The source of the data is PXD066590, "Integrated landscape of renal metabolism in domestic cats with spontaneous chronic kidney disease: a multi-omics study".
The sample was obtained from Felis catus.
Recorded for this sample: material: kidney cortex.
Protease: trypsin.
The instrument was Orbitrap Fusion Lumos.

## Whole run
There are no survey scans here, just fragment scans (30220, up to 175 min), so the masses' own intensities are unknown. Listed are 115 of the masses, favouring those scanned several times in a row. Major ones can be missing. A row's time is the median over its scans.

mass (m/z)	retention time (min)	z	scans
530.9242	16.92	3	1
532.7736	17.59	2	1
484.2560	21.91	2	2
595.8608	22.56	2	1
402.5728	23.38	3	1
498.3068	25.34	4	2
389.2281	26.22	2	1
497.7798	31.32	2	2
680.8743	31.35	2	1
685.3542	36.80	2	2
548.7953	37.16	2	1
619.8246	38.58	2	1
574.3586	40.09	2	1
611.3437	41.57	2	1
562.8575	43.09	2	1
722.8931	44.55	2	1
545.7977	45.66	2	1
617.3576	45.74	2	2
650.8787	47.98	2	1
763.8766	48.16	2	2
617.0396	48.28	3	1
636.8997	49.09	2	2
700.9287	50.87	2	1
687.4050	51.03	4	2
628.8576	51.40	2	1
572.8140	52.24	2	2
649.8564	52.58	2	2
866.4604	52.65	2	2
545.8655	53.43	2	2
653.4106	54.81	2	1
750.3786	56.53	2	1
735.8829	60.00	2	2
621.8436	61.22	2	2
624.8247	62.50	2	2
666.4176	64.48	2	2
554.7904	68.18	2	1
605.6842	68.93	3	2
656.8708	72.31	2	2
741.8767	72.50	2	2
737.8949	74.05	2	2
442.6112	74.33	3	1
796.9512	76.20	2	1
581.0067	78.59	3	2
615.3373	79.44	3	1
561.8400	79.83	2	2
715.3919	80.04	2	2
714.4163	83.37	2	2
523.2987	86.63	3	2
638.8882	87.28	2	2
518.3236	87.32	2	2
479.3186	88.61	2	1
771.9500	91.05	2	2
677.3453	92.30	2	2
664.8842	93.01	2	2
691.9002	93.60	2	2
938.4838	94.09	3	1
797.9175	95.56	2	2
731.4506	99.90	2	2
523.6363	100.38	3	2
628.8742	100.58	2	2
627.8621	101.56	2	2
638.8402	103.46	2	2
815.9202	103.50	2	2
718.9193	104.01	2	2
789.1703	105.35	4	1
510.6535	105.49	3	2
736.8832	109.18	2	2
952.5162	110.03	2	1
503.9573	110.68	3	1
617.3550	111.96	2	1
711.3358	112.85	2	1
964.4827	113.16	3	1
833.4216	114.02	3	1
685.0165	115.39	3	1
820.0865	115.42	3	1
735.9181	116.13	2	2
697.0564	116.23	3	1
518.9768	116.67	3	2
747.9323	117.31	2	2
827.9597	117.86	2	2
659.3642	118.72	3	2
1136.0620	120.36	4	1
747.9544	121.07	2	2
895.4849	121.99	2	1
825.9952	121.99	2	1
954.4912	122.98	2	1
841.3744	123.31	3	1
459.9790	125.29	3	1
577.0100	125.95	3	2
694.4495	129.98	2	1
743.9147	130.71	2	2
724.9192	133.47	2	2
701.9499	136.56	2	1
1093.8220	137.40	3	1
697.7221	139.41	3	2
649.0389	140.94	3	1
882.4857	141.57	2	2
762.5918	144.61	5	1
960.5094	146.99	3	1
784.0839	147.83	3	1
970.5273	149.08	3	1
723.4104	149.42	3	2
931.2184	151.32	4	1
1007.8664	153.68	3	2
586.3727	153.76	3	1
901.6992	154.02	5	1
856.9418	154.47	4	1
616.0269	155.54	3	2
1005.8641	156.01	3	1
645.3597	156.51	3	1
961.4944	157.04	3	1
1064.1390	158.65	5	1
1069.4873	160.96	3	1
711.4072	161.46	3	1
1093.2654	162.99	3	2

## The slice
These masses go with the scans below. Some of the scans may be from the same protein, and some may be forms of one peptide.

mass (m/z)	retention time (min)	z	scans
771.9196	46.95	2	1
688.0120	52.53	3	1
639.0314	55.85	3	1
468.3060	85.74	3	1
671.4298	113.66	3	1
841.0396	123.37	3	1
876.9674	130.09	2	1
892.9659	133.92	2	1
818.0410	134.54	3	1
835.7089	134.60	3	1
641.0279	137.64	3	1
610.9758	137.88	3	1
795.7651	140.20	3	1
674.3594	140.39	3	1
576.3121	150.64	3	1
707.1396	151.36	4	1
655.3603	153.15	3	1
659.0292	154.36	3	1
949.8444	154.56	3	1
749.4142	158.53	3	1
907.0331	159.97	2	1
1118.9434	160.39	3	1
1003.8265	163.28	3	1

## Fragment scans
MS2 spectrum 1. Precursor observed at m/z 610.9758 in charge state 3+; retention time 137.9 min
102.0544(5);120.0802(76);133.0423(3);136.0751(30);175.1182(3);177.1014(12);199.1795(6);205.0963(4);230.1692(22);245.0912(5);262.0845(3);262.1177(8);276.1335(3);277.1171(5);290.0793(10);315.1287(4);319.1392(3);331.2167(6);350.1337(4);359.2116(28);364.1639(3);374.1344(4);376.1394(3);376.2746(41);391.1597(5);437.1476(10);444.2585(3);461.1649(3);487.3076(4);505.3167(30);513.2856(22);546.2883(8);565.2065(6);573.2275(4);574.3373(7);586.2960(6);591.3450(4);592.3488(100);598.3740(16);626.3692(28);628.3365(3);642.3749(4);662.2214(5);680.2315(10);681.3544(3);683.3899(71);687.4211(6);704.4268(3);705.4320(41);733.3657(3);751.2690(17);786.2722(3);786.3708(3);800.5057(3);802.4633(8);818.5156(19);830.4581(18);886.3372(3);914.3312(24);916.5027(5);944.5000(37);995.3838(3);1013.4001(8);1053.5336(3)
Interpretation: C[+57.0215]EFQDAYVLLSEK[+229.1629] 99%
Fragment matches: 376.2746 = y1, 505.3167 = y2, 592.3488 = y3, 705.4320 = y4, 818.5156 = y5, 290.0793 = b2, 437.1476 = b3, 565.2065 = b4, 680.2315 = b5, 751.2690 = b6, 914.3312 = b7, 1013.4001 = b8, 487.3076 = y2-H2O, 574.3373 = y3-H2O, 687.4211 = y4-H2O, 800.5057 = y5-H2O, 662.2214 = b5-H2O, 995.3838 = b8-H2O, 133.0423 = a1, 262.0845 = a2, 886.3372 = a7, 276.1335 = int(FQ), 277.1171 = int(EF), 315.1287 = int(QDA), 350.1337 = int(DAY), 391.1597 = int(FQD), 102.0544 = imm E, 120.0802 = imm F, 136.0751 = imm Y, 230.1692 = whole tag

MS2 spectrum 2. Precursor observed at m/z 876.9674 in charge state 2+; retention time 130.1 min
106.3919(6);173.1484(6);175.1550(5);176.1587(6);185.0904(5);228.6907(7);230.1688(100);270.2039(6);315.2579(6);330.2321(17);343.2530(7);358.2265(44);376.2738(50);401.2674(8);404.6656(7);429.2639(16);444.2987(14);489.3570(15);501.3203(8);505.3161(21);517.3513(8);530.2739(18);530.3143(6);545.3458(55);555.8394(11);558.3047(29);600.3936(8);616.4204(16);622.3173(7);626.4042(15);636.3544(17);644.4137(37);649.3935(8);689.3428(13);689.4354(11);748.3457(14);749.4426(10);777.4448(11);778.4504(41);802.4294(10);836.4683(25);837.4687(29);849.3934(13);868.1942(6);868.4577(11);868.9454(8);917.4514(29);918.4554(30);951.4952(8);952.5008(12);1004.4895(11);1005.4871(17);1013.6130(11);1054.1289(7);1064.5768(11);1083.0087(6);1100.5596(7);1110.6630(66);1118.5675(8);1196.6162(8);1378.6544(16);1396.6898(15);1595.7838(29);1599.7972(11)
Interpretation: [+229.1629]-QAEMLDSLMEK[+229.1629] 99%
Fragment matches: 376.2738 = y1, 505.3161 = y2, 636.3544 = y3, 749.4426 = y4, 836.4683 = y5, 951.4952 = y6, 1064.5768 = y7, 358.2265 = b1, 429.2639 = b2, 558.3047 = b3, 689.3428 = b4, 802.4294 = b5, 917.4514 = b6, 1004.4895 = b7, 1378.6544 = y10-NH3, 330.2321 = a1, 401.2674 = a2, 530.3143 = a3, 868.4577 = prec-NH3++, 230.1688 = whole tag, 918.4554 = b6 M+1
Likely co-fragmented peptide: [+229.1629]-LTTVPPNIAELK[+229.1629] [z=2] - 444.2987 = b2, 489.3570 = y2, 545.3458 = b3, 644.4137 = b4, 689.4354 = y4, 1013.6130 = y7, 1110.6630 = y8

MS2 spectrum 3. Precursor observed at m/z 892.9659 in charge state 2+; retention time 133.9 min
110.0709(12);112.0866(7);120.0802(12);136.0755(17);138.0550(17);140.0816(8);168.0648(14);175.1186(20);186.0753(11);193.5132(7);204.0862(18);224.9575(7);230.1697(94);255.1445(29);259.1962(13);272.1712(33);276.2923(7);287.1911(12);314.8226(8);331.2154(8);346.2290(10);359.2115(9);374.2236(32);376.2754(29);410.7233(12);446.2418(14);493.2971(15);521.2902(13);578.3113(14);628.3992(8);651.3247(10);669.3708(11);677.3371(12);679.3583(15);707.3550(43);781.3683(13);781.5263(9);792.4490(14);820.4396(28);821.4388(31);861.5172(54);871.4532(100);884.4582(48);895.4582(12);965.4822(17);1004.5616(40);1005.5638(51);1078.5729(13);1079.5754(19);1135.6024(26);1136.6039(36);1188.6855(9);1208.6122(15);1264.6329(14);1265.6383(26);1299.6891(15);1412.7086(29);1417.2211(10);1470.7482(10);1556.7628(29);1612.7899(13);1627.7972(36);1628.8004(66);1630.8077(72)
Interpretation: [+229.1629]-GSFGELALMYNTPR 99%
Fragment matches: 175.1186 = y1, 272.1712 = y2, 781.3683 = y6, 965.4822 = y8, 1078.5729 = y9, 1264.6329 = y11, 287.1911 = b1, 374.2236 = b2, 521.2902 = b3, 578.3113 = b4, 707.3550 = b5, 820.4396 = b6, 1004.5616 = b8, 1135.6024 = b9, 1412.7086 = b11, 255.1445 = y2-NH3, 259.1962 = a1, 346.2290 = a2, 493.2971 = a3, 679.3583 = a5, 792.4490 = a6, 884.4582 = prec-NH3++, 112.0866 = imm R-NH3, 120.0802 = imm F, 136.0755 = imm Y, 230.1697 = whole tag

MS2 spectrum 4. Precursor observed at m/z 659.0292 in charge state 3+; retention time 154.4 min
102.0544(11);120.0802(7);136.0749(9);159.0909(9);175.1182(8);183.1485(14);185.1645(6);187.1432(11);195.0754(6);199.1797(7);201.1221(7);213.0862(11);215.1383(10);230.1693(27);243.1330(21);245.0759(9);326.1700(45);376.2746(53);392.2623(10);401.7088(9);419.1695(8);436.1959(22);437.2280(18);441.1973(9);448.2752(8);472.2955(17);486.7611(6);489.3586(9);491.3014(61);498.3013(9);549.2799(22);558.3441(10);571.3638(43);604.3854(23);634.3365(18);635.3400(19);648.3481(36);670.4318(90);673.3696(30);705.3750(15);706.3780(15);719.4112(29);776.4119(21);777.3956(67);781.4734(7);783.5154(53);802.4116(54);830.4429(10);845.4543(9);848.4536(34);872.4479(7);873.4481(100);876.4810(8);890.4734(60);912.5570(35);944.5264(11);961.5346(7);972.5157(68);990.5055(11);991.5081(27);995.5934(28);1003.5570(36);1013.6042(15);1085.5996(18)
Interpretation: [+229.1629]-GLGTDEAVIIEVLC[+57.0215]TR 99%
Fragment matches: 175.1182 = y1, 436.1959 = y3, 549.2799 = y4, 648.3481 = y5, 777.3956 = y6, 890.4734 = y7, 1003.5570 = y8, 558.3441 = b4, 673.3696 = b5, 802.4116 = b6, 873.4481 = b7, 972.5157 = b8, 1085.5996 = b9, 419.1695 = y3-NH3, 437.2280 = y7-NH3++, 845.4543 = a7, 944.5264 = a8, 102.0544 = imm E, 230.1693 = whole tag

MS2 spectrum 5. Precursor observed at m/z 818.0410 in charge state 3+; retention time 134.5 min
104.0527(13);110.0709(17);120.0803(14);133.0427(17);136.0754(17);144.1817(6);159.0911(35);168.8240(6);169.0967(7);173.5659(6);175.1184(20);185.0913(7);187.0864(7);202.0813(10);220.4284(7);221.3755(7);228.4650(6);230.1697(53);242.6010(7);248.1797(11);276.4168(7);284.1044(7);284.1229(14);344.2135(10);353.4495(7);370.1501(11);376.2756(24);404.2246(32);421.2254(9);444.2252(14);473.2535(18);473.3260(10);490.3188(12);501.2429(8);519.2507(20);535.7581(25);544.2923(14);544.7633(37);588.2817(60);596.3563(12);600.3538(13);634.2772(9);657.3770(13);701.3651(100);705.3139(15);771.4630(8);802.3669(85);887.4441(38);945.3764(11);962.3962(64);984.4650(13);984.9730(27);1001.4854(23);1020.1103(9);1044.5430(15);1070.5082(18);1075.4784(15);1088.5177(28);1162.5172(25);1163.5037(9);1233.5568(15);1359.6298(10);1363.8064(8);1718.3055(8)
Interpretation: [+229.1629]-NEDLWNSMASIC[+57.0215]PADDTQR 99%
Fragment matches: 175.1184 = y1, 404.2246 = y3, 519.2507 = y4, 634.2772 = y5, 705.3139 = y6, 802.3669 = y7, 962.3962 = y8, 1075.4784 = y9, 1162.5172 = y10, 1233.5568 = y11, 344.2135 = b1, 473.2535 = b2, 588.2817 = b3, 701.3651 = b4, 887.4441 = b5, 1001.4854 = b6, 1088.5177 = b7, 501.2429 = y4-H2O, 945.3764 = y8-NH3, 984.4650 = b6-NH3, 1070.5082 = b7-H2O, 169.0967 = int(PA), 202.0813 = int(NS), 284.1229 = int(PAD), 104.0527 = imm M, 133.0427 = imm C(cam), 159.0911 = imm W, 230.1697 = whole tag

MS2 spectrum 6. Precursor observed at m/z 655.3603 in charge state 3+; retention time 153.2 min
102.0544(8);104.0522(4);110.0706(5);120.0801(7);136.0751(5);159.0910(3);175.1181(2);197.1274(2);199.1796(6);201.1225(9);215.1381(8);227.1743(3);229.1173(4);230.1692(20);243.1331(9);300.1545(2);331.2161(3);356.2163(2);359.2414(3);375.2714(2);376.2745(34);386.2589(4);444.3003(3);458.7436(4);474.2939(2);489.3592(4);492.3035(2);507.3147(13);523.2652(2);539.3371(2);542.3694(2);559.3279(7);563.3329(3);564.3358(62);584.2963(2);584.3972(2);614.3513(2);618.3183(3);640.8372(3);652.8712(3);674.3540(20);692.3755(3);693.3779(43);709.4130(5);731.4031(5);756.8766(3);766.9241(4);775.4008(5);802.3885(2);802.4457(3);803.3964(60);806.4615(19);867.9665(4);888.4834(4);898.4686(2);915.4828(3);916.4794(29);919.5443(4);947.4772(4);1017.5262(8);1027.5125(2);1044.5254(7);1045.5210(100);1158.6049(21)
Interpretation: [+229.1629]-TLN[+0.9840]DELEIIEGMK[+229.1629] 99%
Fragment matches: 376.2745 = y1, 507.3147 = y2, 564.3358 = y3, 693.3779 = y4, 806.4615 = y5, 919.5443 = y6, 331.2161 = b1, 444.3003 = b2, 559.3279 = b3, 674.3540 = b4, 803.3964 = b5, 916.4794 = b6, 1045.5210 = b7, 1158.6049 = b8, 898.4686 = b6-H2O, 1027.5125 = b7-H2O, 775.4008 = a5, 888.4834 = a6, 1017.5262 = a7, 199.1796 = int(II-CO), 201.1225 = int(LN[+0.9840]-CO), 215.1381 = int(EL-CO), 227.1743 = int(II), 229.1173 = int(LN[+0.9840]), 243.1331 = int(EL), 300.1545 = int(IEG), 356.2163 = int(LEI), 102.0544 = imm E, 104.0522 = imm M, 230.1692 = whole tag

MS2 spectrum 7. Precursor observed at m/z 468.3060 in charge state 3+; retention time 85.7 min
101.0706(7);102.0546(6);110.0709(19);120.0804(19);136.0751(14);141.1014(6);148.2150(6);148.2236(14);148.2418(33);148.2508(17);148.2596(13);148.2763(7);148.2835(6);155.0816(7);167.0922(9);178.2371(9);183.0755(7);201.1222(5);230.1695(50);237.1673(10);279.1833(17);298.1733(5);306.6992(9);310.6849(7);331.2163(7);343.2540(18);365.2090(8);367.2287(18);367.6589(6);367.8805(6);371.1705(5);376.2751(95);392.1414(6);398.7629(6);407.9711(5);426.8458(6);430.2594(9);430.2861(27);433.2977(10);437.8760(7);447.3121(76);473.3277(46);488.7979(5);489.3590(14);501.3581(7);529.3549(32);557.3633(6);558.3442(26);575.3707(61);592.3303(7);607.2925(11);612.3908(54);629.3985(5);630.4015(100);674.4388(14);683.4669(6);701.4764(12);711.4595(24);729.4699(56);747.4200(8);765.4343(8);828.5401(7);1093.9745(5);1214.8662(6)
Interpretation: [+229.1629]-LSVTVVQAK[+229.1629] 99%
Fragment matches: 376.2751 = y1, 447.3121 = y2, 575.3707 = y3, 674.4388 = y4, 343.2540 = b1, 430.2861 = b2, 529.3549 = b3, 630.4015 = b4, 729.4699 = b5, 828.5401 = b6, 557.3633 = y3-H2O, 558.3442 = y3-NH3, 612.3908 = b4-H2O, 711.4595 = b5-H2O, 501.3581 = a3, 701.4764 = a5, 201.1222 = int(VT), 101.0706 = imm Q, 230.1695 = whole tag

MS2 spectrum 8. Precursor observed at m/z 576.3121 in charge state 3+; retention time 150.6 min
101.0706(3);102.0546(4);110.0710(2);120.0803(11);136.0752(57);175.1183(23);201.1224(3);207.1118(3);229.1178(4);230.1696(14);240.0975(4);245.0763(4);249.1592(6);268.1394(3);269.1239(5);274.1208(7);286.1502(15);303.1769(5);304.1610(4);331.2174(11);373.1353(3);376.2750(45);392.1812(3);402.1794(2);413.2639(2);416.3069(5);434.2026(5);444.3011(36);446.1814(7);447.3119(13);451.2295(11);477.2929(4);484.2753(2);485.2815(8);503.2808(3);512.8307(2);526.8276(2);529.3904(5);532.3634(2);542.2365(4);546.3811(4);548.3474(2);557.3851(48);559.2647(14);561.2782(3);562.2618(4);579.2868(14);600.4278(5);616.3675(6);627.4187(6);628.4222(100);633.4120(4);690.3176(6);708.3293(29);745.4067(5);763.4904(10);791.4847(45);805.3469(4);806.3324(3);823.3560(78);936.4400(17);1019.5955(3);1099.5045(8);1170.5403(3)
Interpretation: [+229.1629]-TIIAYIDEQFER 99%
Fragment matches: 175.1183 = y1, 304.1610 = y2, 451.2295 = y3, 579.2868 = y4, 708.3293 = y5, 823.3560 = y6, 936.4400 = y7, 1099.5045 = y8, 1170.5403 = y9, 331.2174 = b1, 444.3011 = b2, 557.3851 = b3, 628.4222 = b4, 791.4847 = b5, 1019.5955 = b7, 286.1502 = y2-H2O, 434.2026 = y3-NH3, 561.2782 = y4-H2O, 562.2618 = y4-NH3, 690.3176 = y5-H2O, 805.3469 = y6-H2O, 806.3324 = y6-NH3, 416.3069 = a2, 529.3904 = a3, 600.4278 = a4, 763.4904 = a5, 201.1224 = int(ID-CO), 229.1178 = int(ID), 245.0763 = int(DE), 373.1353 = int(DEQ), 392.1812 = int(YID), 101.0706 = imm Q, 102.0546 = imm E, 120.0803 = imm F, 136.0752 = imm Y, 230.1696 = whole tag

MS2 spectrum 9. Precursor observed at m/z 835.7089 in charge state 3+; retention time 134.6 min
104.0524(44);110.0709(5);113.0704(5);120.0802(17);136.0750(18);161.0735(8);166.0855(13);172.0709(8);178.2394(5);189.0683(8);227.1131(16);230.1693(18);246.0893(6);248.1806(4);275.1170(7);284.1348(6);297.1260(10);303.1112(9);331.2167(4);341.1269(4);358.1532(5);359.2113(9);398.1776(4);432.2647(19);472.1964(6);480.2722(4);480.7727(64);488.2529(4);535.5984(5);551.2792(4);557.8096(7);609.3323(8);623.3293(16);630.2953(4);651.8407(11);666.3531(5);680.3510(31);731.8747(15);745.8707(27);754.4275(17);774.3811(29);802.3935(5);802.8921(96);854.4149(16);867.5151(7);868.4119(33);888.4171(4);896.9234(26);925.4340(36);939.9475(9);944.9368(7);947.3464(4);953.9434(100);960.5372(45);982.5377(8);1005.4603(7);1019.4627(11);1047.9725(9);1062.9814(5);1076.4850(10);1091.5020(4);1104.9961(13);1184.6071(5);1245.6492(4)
Interpretation: [+229.1629]-EEK[+229.1629]DPGMGGMGGMGGGMGGGMF 99%
Fragment matches: 166.0855 = y1, 297.1260 = y2, 359.2113 = b1, 488.2529 = b2, 960.5372 = b4, 480.7727 = b4++, 557.8096 = b6++, 1245.6492 = b7, 623.3293 = b7++, 651.8407 = b8++, 680.3510 = b9++, 745.8707 = b10++, 774.3811 = b11++, 802.8921 = b12++, 868.4119 = b13++, 896.9234 = b14++, 925.4340 = b15++, 953.9434 = b16++, 1019.4627 = b17++, 1047.9725 = b18++, 1076.4850 = b19++, 1104.9961 = b20++, 888.4171 = b14-NH3++, 944.9368 = b16-H2O++, 331.2167 = a1, 161.0735 = int(GM-CO), 172.0709 = int(GGG), 189.0683 = int(GM), 246.0893 = int(GMG), 303.1112 = int(GMGG), 104.0524 = imm M, 120.0802 = imm F, 230.1693 = whole tag

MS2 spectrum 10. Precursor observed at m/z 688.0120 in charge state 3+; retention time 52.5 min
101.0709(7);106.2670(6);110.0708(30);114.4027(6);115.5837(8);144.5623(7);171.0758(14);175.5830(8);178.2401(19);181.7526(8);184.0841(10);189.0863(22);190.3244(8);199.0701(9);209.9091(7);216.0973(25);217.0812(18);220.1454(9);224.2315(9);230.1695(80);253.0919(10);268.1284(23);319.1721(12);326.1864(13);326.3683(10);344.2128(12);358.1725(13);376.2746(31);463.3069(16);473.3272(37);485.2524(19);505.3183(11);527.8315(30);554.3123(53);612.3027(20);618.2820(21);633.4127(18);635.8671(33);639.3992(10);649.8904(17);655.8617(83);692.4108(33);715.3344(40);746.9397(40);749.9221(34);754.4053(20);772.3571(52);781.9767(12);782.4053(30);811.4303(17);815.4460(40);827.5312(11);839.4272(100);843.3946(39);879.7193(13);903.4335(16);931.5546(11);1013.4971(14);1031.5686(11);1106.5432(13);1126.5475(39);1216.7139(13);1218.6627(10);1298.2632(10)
Interpretation: [+229.1629]-GPP[+15.9949]GPMGPP[+15.9949]GLAGPP[+15.9949]GESGR 70%
Fragment matches: 319.1721 = y3, 618.2820 = y6, 715.3344 = y7, 358.1725 = y7++, 772.3571 = y8, 843.3946 = y9, 1013.4971 = y11, 1126.5475 = y12, 612.3027 = y13++, 554.3123 = b4, 782.4053 = b6, 839.4272 = b7, 1106.5432 = b10, 216.0973 = y4-NH3++, 754.4053 = a6, 811.4303 = a7, 268.1284 = int(PP[+15.9949]G), 230.1695 = whole tag

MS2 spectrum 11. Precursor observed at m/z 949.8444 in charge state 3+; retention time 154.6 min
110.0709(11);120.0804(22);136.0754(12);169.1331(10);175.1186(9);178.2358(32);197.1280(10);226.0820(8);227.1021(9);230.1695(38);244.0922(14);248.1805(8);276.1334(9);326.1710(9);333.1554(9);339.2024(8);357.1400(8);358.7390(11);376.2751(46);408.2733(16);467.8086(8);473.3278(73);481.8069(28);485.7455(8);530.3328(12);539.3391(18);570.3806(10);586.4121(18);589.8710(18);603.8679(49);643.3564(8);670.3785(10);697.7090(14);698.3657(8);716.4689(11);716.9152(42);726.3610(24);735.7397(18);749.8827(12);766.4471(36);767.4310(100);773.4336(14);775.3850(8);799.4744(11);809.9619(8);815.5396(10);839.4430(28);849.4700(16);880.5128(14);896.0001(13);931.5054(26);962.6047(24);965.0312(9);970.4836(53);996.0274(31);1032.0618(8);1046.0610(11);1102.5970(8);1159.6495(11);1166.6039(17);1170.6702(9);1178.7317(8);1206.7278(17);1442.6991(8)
Interpretation: [+229.1629]-HETEIMPVFQGLNELIPMYK[+229.1629] 99%
Fragment matches: 376.2751 = y1, 539.3391 = y2, 670.3785 = y3, 767.4310 = y4, 880.5128 = y5, 726.3610 = b4, 839.4430 = b5, 970.4836 = b6, 485.7455 = b6++, 1166.6039 = b8, 749.8827 = b11++, 996.0274 = y15-H2O++, 698.3657 = a4, 333.1554 = int(FQG), 110.0709 = imm H, 120.0804 = imm F, 136.0754 = imm Y, 230.1695 = whole tag

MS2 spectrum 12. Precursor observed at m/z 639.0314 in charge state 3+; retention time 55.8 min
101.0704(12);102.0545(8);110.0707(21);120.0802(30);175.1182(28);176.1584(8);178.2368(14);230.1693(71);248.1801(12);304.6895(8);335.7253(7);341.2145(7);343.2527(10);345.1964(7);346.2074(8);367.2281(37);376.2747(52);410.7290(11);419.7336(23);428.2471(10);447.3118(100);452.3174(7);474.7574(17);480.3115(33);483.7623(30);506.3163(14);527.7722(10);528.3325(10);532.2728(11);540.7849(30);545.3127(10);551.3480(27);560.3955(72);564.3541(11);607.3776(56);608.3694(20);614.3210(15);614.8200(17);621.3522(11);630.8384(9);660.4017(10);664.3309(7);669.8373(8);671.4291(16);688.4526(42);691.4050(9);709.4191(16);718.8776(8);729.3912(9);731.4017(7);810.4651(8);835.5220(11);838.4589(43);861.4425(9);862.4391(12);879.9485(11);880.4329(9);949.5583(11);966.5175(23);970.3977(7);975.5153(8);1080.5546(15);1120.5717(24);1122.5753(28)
Interpretation: [+229.1629]-HLAGTEQNFQLAK[+229.1629] 99%
Fragment matches: 376.2747 = y1, 447.3118 = y2, 560.3955 = y3, 688.4526 = y4, 835.5220 = y5, 949.5583 = y6, 367.2281 = b1, 480.3115 = b2, 551.3480 = b3, 608.3694 = b4, 304.6895 = b4++, 709.4191 = b5, 838.4589 = b6, 419.7336 = b6++, 966.5175 = b7, 483.7623 = b7++, 1080.5546 = b8, 540.7849 = b8++, 614.3210 = b9++, 671.4291 = y4-NH3, 691.4050 = b5-H2O, 346.2074 = b5-H2O++, 410.7290 = b6-H2O++, 474.7574 = b7-H2O++, 532.2728 = b8-NH3++, 669.8373 = b10-NH3++, 452.3174 = a2, 810.4651 = a6, 101.0704 = imm Q, 102.0545 = imm E, 110.0707 = imm H, 120.0802 = imm F, 230.1693 = whole tag, 614.8200 = b9++ M+1

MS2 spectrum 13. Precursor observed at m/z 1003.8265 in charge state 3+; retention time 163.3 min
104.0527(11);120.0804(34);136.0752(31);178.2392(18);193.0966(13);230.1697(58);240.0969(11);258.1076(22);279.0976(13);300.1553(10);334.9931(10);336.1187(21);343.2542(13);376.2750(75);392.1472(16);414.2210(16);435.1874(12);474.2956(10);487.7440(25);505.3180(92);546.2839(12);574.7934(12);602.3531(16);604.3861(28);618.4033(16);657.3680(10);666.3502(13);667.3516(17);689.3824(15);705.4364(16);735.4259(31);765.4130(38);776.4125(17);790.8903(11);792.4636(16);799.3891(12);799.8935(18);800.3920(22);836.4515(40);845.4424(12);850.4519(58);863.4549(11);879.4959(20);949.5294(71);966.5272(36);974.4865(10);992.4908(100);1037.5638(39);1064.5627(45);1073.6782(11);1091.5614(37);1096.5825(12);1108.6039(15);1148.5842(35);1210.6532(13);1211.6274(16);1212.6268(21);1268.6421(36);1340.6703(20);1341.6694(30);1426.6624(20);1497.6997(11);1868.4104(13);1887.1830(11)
Interpretation: [+229.1629]-IMQSSSEVGYDAMLGDFVN[+0.9840]MVEK[+229.1629] 99%
Fragment matches: 376.2750 = y1, 505.3180 = y2, 604.3861 = y3, 735.4259 = y4, 850.4519 = y5, 949.5294 = y6, 1096.5825 = y7, 1211.6274 = y8, 1268.6421 = y9, 343.2542 = b1, 474.2956 = b2, 602.3531 = b3, 689.3824 = b4, 776.4125 = b5, 863.4549 = b6, 992.4908 = b7, 1091.5614 = b8, 1148.5842 = b9, 1426.6624 = b11, 1497.6997 = b12, 845.4424 = b6-H2O, 974.4865 = b7-H2O, 279.0976 = int(YD), 336.1187 = int(GYD), 435.1874 = int(VGYD), 104.0527 = imm M, 120.0804 = imm F, 136.0752 = imm Y, 230.1697 = whole tag, 1212.6268 = y8 M+1

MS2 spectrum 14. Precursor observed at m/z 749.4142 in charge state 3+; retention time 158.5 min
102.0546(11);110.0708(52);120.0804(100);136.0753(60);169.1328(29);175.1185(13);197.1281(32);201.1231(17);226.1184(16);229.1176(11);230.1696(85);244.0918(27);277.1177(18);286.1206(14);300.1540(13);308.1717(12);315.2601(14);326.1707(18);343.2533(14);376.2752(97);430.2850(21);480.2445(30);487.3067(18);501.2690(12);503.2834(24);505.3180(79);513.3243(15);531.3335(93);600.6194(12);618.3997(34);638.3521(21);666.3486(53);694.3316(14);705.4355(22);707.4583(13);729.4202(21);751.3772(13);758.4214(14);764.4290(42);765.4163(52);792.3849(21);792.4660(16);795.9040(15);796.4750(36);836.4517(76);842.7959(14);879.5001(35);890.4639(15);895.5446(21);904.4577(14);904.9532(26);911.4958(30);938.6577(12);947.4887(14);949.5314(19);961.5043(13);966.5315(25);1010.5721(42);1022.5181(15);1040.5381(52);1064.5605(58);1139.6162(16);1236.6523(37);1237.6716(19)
Interpretation: [+229.1629]-VTTPPAVDPVEFFVLTER 99%
Fragment matches: 175.1185 = y1, 764.4290 = y6, 911.4958 = y7, 1040.5381 = y8, 1139.6162 = y9, 1236.6523 = y10, 430.2850 = b2, 531.3335 = b3, 796.4750 = b6, 895.5446 = b7, 1010.5721 = b8, 501.2690 = y4-NH3, 513.3243 = b3-H2O, 300.1540 = int(TTP), 326.1707 = int(PVE), 480.2445 = int(PPAVD), 102.0546 = imm E, 120.0804 = imm F, 230.1696 = whole tag

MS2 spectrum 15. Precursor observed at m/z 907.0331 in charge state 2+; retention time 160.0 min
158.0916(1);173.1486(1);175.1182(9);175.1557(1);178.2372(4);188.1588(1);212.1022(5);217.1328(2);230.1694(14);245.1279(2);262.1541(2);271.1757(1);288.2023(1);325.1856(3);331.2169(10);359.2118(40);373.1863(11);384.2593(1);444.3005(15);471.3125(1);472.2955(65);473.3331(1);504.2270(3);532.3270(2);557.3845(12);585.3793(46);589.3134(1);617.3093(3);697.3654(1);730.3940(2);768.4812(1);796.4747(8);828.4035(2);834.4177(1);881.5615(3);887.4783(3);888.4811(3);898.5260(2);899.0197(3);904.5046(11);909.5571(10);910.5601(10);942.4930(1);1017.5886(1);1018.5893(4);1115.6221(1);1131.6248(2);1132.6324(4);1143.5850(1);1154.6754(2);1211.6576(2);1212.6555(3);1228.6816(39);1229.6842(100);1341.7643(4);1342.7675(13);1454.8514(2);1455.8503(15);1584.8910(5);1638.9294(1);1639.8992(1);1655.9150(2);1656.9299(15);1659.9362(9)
Interpretation: [+229.1629]-ELIPNIPFQMLLR 99%
Fragment matches: 175.1182 = y1, 288.2023 = y2, 532.3270 = y4, 904.5046 = y7, 1017.5886 = y8, 1131.6248 = y9, 1228.6816 = y10, 1341.7643 = y11, 1454.8514 = y12, 359.2118 = b1, 472.2955 = b2, 585.3793 = b3, 796.4747 = b5, 909.5571 = b6, 158.0916 = y1-NH3, 271.1757 = y2-NH3, 384.2593 = y3-NH3, 887.4783 = y7-NH3, 1211.6576 = y10-NH3, 331.2169 = a1, 444.3005 = a2, 557.3845 = a3, 768.4812 = a5, 881.5615 = a6, 898.5260 = prec-NH3++, 212.1022 = int(PN), 217.1328 = int(PF-CO), 245.1279 = int(PF), 325.1856 = int(IPN), 373.1863 = int(PFQ), 504.2270 = int(PFQM), 617.3093 = int(PFQML), 697.3654 = int(PNIPFQ), 730.3940 = int(PFQMLL), 230.1694 = whole tag, 888.4811 = y7-NH3 M+1, 899.0197 = prec-NH3++ M+1, 910.5601 = b6 M+1

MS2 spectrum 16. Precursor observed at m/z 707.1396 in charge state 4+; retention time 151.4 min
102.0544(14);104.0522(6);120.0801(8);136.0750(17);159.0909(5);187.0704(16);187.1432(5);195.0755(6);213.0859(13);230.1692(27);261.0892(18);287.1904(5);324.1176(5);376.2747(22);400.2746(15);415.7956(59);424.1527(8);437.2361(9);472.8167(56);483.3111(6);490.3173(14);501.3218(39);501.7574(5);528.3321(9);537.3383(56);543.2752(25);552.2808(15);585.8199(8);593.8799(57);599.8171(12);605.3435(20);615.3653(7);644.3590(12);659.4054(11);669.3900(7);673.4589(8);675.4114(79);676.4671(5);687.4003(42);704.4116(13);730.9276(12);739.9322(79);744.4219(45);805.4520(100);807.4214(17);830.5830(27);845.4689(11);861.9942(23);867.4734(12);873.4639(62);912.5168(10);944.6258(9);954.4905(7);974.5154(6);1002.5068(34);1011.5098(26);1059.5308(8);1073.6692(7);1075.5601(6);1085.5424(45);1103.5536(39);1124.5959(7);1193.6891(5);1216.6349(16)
Interpretation: [+229.1629]-GITWGEETLMEYLENPK[+229.1629]K[+229.1629] 99%
Fragment matches: 376.2747 = y1, 830.5830 = y3, 415.7956 = y3++, 944.6258 = y4, 472.8167 = y4++, 1073.6692 = y5, 537.3383 = y5++, 593.8799 = y6++, 675.4114 = y7++, 739.9322 = y8++, 805.4520 = y9++, 861.9942 = y10++, 912.5168 = y11++, 287.1904 = b1, 400.2746 = b2, 501.3218 = b3, 687.4003 = b4, 744.4219 = b5, 873.4639 = b6, 1002.5068 = b7, 1103.5536 = b8, 1216.6349 = b9, 528.3321 = y5-H2O++, 730.9276 = y8-H2O++, 483.3111 = b3-H2O, 669.3900 = b4-H2O, 1085.5424 = b8-H2O, 659.4054 = a4, 845.4689 = a6, 974.5154 = a7, 1075.5601 = a8, 187.0704 = int(GE), 261.0892 = int(ME), 424.1527 = int(MEY), 102.0544 = imm E, 104.0522 = imm M, 136.0750 = imm Y, 159.0909 = imm W, 230.1692 = whole tag
Likely co-fragmented peptide: [+229.1629]-EVWYFGLQYVDNK[+229.1629] [z=3] - 490.3173 = y2, 605.3435 = y3, 644.3590 = b3, 704.4116 = y4, 807.4214 = b4, 867.4734 = y5, 954.4905 = b5, 1011.5098 = b6, 1124.5959 = b7

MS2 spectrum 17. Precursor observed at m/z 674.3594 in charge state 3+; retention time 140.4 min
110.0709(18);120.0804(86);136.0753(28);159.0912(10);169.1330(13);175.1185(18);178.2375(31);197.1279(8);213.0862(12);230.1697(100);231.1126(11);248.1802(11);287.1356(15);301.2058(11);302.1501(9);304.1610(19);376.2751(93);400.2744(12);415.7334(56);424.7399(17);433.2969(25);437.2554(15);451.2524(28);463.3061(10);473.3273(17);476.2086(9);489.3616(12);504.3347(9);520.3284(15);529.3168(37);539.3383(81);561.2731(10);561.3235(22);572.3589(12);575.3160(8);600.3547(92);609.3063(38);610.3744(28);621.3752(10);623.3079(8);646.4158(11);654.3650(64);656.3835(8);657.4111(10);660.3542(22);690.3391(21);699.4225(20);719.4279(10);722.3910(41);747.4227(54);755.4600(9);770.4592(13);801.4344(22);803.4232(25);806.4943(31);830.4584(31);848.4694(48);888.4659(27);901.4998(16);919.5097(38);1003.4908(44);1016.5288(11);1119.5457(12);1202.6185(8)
Interpretation: [+229.1629]-AVEAFTAVDSFDYK[+229.1629] 99%
Fragment matches: 376.2751 = y1, 539.3383 = y2, 654.3650 = y3, 801.4344 = y4, 888.4659 = y5, 1003.4908 = y6, 301.2058 = b1, 400.2744 = b2, 529.3168 = b3, 600.3547 = b4, 747.4227 = b5, 848.4694 = b6, 919.5097 = b7, 830.4584 = b6-H2O, 901.4998 = b7-H2O, 1202.6185 = b10-H2O, 572.3589 = a4, 719.4279 = a5, 120.0804 = imm F, 136.0753 = imm Y, 230.1697 = whole tag

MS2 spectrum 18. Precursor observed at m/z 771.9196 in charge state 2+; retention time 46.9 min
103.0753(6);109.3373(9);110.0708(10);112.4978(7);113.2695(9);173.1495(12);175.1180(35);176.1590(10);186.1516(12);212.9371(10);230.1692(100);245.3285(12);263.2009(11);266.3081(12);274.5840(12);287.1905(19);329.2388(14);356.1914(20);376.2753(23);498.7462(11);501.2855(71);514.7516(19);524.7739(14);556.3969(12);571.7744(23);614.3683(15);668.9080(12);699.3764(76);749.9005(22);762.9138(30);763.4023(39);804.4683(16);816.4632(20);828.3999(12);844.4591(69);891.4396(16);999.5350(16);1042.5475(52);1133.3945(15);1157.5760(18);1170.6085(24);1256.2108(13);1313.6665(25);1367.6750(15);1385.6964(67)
Interpretation: [+229.1629]-GVDLTEPTQPTR 90%; [+229.1629]-GVDLTEPQTPTR 10%
Fragment matches for the leading candidate: 175.1180 = y1, 699.3764 = y6, 1157.5760 = y10, 287.1905 = b1, 501.2855 = b3, 614.3683 = b4, 844.4591 = b6, 1170.6085 = b9, 356.1914 = y3-NH3, 816.4632 = a6, 762.9138 = prec-H2O++, 763.4023 = prec-NH3++, 230.1692 = whole tag

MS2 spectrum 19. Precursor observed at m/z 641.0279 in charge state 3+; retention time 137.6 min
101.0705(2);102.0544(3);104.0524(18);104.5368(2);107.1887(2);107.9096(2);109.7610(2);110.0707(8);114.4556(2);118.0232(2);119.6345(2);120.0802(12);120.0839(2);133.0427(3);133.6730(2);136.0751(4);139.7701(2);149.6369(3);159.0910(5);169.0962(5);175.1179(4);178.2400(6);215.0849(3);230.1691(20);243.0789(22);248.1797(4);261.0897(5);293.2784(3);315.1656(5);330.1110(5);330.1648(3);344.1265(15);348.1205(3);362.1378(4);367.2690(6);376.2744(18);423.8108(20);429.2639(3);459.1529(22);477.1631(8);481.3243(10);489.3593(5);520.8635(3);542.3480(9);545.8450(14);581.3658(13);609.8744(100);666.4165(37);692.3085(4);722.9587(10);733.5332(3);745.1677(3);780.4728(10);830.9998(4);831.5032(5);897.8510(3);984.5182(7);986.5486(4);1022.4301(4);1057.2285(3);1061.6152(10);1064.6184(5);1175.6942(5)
Interpretation: [+42.0106]-SMTDLLGAEDIK[+229.1629]K[+229.1629] 99%
Fragment matches: 376.2744 = y1, 733.5332 = y2, 367.2690 = y2++, 423.8108 = y3++, 481.3243 = y4++, 545.8450 = y5++, 581.3658 = y6++, 609.8744 = y7++, 666.4165 = y8++, 722.9587 = y9++, 780.4728 = y10++, 830.9998 = y11++, 261.0897 = b2, 362.1378 = b3, 477.1631 = b4, 243.0789 = b2-H2O, 344.1265 = b3-H2O, 459.1529 = b4-H2O, 102.0544 = a1, 330.1110 = int(MTD-H2O), 330.1648 = int(TDL), 348.1205 = int(MTD), 104.0524 = imm M, 230.1691 = whole tag, 831.5032 = y11++ M+1

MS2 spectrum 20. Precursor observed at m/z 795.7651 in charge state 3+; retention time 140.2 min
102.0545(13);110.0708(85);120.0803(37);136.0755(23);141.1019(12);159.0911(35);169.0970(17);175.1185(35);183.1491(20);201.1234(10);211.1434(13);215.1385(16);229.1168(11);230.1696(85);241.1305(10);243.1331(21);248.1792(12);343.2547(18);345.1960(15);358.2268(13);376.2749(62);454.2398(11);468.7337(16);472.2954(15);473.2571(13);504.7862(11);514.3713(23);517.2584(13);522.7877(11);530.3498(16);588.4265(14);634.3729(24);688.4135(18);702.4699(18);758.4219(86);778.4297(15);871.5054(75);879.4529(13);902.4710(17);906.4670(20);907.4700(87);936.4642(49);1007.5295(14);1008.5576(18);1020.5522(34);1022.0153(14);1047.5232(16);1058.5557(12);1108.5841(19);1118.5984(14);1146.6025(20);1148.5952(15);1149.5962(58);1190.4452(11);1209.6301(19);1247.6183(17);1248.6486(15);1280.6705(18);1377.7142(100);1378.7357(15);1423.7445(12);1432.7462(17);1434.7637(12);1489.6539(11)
Interpretation: [+229.1629]-IEASQLHPATTAFC[+57.0215]DLLLR 99%
Fragment matches: 175.1185 = y1, 514.3713 = y4, 1007.5295 = y8, 1108.5841 = y9, 1209.6301 = y10, 1280.6705 = y11, 1377.7142 = y12, 1022.0153 = y18++, 343.2547 = b1, 472.2954 = b2, 758.4219 = b5, 871.5054 = b6, 1008.5576 = b7, 504.7862 = b7++, 1378.7357 = b11, 936.4642 = b15++, 1432.7462 = b12-NH3, 141.1019 = int(PA-CO), 169.0970 = int(PA), 201.1234 = int(DL-CO), 229.1168 = int(DL), 102.0545 = imm E, 110.0708 = imm H, 120.0803 = imm F, 230.1696 = whole tag

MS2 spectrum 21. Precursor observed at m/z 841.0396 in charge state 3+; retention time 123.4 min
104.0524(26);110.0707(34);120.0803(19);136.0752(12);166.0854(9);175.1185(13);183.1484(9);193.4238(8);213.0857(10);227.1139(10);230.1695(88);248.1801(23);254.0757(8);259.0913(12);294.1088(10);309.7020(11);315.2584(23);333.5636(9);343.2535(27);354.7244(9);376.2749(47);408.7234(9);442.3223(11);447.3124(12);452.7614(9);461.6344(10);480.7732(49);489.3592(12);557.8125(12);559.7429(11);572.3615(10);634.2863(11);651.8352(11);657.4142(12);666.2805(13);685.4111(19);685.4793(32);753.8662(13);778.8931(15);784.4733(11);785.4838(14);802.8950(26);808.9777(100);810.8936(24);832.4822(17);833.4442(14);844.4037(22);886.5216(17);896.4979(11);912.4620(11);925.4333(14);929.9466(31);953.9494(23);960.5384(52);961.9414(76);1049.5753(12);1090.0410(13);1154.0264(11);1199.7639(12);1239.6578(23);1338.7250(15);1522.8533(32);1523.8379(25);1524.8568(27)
Interpretation: [+229.1629]-EEK[+229.1629]DPGMGGM[+15.9949]GGMGGGMGGGMF 40%; [+229.1629]-EEK[+229.1629]DPGMGGMGGMGGGMGGGM[+15.9949]F 20%; [+229.1629]-EEK[+229.1629]DPGMGGMGGMGGGM[+15.9949]GGGMF 15%; [+229.1629]-EEK[+229.1629]DPGM[+15.9949]GGMGGMGGGMGGGMF 5%
Fragment matches for the leading candidate: 166.0854 = y1, 960.5384 = b4, 480.7732 = b4++, 557.8125 = b6++, 651.8352 = b8++, 753.8662 = b10++, 810.8936 = b12++, 961.9414 = b16++, 104.0524 = imm M, 120.0803 = imm F, 230.1695 = whole tag

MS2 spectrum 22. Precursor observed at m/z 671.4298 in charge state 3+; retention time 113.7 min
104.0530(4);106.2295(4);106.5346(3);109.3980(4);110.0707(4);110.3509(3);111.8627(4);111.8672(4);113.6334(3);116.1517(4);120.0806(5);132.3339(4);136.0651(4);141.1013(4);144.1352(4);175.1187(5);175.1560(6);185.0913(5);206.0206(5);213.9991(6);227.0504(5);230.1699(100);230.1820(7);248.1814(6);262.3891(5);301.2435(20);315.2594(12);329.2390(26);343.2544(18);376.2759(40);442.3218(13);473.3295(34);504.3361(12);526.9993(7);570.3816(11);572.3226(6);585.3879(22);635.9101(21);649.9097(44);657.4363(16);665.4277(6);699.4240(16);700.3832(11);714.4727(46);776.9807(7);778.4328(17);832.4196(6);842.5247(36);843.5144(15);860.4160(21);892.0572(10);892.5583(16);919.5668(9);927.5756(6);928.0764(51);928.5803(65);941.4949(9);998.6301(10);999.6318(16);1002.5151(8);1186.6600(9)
Interpretation: [+229.1629]-VLQELK[+229.1629]EPLQK[+229.1629] 99%
Fragment matches: 376.2759 = y1, 504.3361 = y2, 714.4727 = y4, 843.5144 = y5, 657.4363 = y7++, 842.5247 = y10++, 329.2390 = b1, 442.3218 = b2, 570.3816 = b3, 699.4240 = b4, 585.3879 = b6++, 649.9097 = b7++, 776.9807 = y9-H2O++, 301.2435 = a1, 665.4277 = prec-H2O+++, 230.1699 = whole tag

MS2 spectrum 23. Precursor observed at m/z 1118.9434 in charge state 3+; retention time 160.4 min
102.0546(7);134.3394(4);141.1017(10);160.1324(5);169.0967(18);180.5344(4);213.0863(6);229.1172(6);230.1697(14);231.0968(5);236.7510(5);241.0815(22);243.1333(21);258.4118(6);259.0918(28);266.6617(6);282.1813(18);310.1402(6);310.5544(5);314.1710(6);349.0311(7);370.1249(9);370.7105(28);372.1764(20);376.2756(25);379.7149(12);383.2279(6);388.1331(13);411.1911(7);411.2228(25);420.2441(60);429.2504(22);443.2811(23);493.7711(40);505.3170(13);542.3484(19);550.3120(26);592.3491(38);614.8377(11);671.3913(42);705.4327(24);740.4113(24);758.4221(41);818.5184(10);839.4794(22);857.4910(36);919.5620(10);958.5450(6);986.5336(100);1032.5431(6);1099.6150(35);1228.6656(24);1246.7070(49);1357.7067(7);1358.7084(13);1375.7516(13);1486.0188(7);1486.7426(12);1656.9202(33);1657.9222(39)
Interpretation: [+229.1629]-AAAVESVELEEEVIPALEPTETLLSEK[+229.1629] 99%
Fragment matches: 376.2756 = y1, 505.3170 = y2, 592.3491 = y3, 705.4327 = y4, 818.5184 = y5, 919.5620 = y6, 1246.7070 = y9, 1375.7516 = y10, 1656.9202 = y13, 443.2811 = b3, 542.3484 = b4, 671.3913 = b5, 758.4221 = b6, 857.4910 = b7, 986.5336 = b8, 1099.6150 = b9, 1228.6656 = b10, 1357.7067 = b11, 1486.7426 = b12, 740.4113 = b6-H2O, 839.4794 = b7-H2O, 958.5450 = a8, 141.1017 = int(PA-CO), 169.0967 = int(PA), 213.0863 = int(TE-H2O), 229.1172 = int(VE), 231.0968 = int(TE), 241.0815 = int(EE-H2O), 243.1333 = int(EL), 259.0918 = int(EE), 282.1813 = int(IPA), 314.1710 = int(ALE), 370.1249 = int(EEE-H2O), 372.1764 = int(ELE), 388.1331 = int(EEE), 411.2228 = int(PALE), 102.0546 = imm E, 230.1697 = whole tag, 1657.9222 = y13 M+1

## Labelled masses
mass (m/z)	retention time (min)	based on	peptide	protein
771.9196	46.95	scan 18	[+229.1629]-GVDLTEPTQPTR	RAB5A
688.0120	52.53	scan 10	[+229.1629]-GPP[+15.9949]GPMGPP[+15.9949]GLAGPP[+15.9949]GESGR (uncertain)	COL1A1, if the peptide is right
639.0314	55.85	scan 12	[+229.1629]-HLAGTEQNFQLAK[+229.1629]	FOLH1
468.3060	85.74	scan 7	[+229.1629]-LSVTVVQAK[+229.1629]	TOLLIP
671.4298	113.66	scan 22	[+229.1629]-VLQELK[+229.1629]EPLQK[+229.1629]	BCL2L13
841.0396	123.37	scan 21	[+229.1629]-EEK[+229.1629]DPGMGGM[+15.9949]GGMGGGMGGGMF (site uncertain)	60 kDa heat shock protein, mitochondrial (A0ABI7YC12)
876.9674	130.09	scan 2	[+229.1629]-QAEMLDSLMEK[+229.1629]	AK2
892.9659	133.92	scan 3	[+229.1629]-GSFGELALMYNTPR	PRKAR2A
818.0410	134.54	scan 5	[+229.1629]-NEDLWNSMASIC[+57.0215]PADDTQR	ERAP1
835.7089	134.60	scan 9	[+229.1629]-EEK[+229.1629]DPGMGGMGGMGGGMGGGMF	60 kDa heat shock protein, mitochondrial (A0ABI7YC12)
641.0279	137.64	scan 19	[+42.0106]-SMTDLLGAEDIK[+229.1629]K[+229.1629]	PVALB
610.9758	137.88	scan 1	C[+57.0215]EFQDAYVLLSEK[+229.1629]	60 kDa heat shock protein, mitochondrial (A0ABI7YC12)
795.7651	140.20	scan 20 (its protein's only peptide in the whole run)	[+229.1629]-IEASQLHPATTAFC[+57.0215]DLLLR	STRA6 (rests on one peptide)
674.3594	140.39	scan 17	[+229.1629]-AVEAFTAVDSFDYK[+229.1629]	PVALB
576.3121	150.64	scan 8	[+229.1629]-TIIAYIDEQFER	SEPTIN2
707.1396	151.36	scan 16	[+229.1629]-GITWGEETLMEYLENPK[+229.1629]K[+229.1629]	CYCS
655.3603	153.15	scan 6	[+229.1629]-TLN[+0.9840]DELEIIEGMK[+229.1629]	60 kDa heat shock protein, mitochondrial (A0ABI7YC12)
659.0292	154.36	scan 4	[+229.1629]-GLGTDEAVIIEVLC[+57.0215]TR	ANXA13
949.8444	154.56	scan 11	[+229.1629]-HETEIMPVFQGLNELIPMYK[+229.1629]	ERAP1
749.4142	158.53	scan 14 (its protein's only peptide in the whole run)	[+229.1629]-VTTPPAVDPVEFFVLTER	MRPS26 (rests on one peptide)
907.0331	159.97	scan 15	[+229.1629]-ELIPNIPFQMLLR	pyruvate carboxylase (A0ABI8ASF2)
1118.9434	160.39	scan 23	[+229.1629]-AAAVESVELEEEVIPALEPTETLLSEK[+229.1629]	BCL2L13
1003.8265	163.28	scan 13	[+229.1629]-IMQSSSEVGYDAMLGDFVN[+0.9840]MVEK[+229.1629]	60 kDa heat shock protein, mitochondrial (A0ABI7YC12)

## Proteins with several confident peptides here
- Scans 1, 6, 9, 13 and 21: 4 peptides of 60 kDa heat shock protein, mitochondrial (A0ABI7YC12). These scans cover residues 196-208, 227-239, 484-506 and 542-563 of its 563 residues.
- Scans 5 and 11: 2 peptides of Aminopeptidase (ERAP1, A0ABI7WVQ6). These scans cover residues 511-529 and 702-721 of its 977 residues.
- Scans 17 and 19: 2 peptides of Parvalbumin alpha (PVALB, P80079). These scans cover residues 2-28 of its 110 residues.
- Scans 22 and 23: 2 peptides of Bcl-2 Bcl-2 homology region 1-3 domain-containing protein (BCL2L13, A0ABI7YY40). These scans cover residues 105-115 and 385-411 of its 466 residues.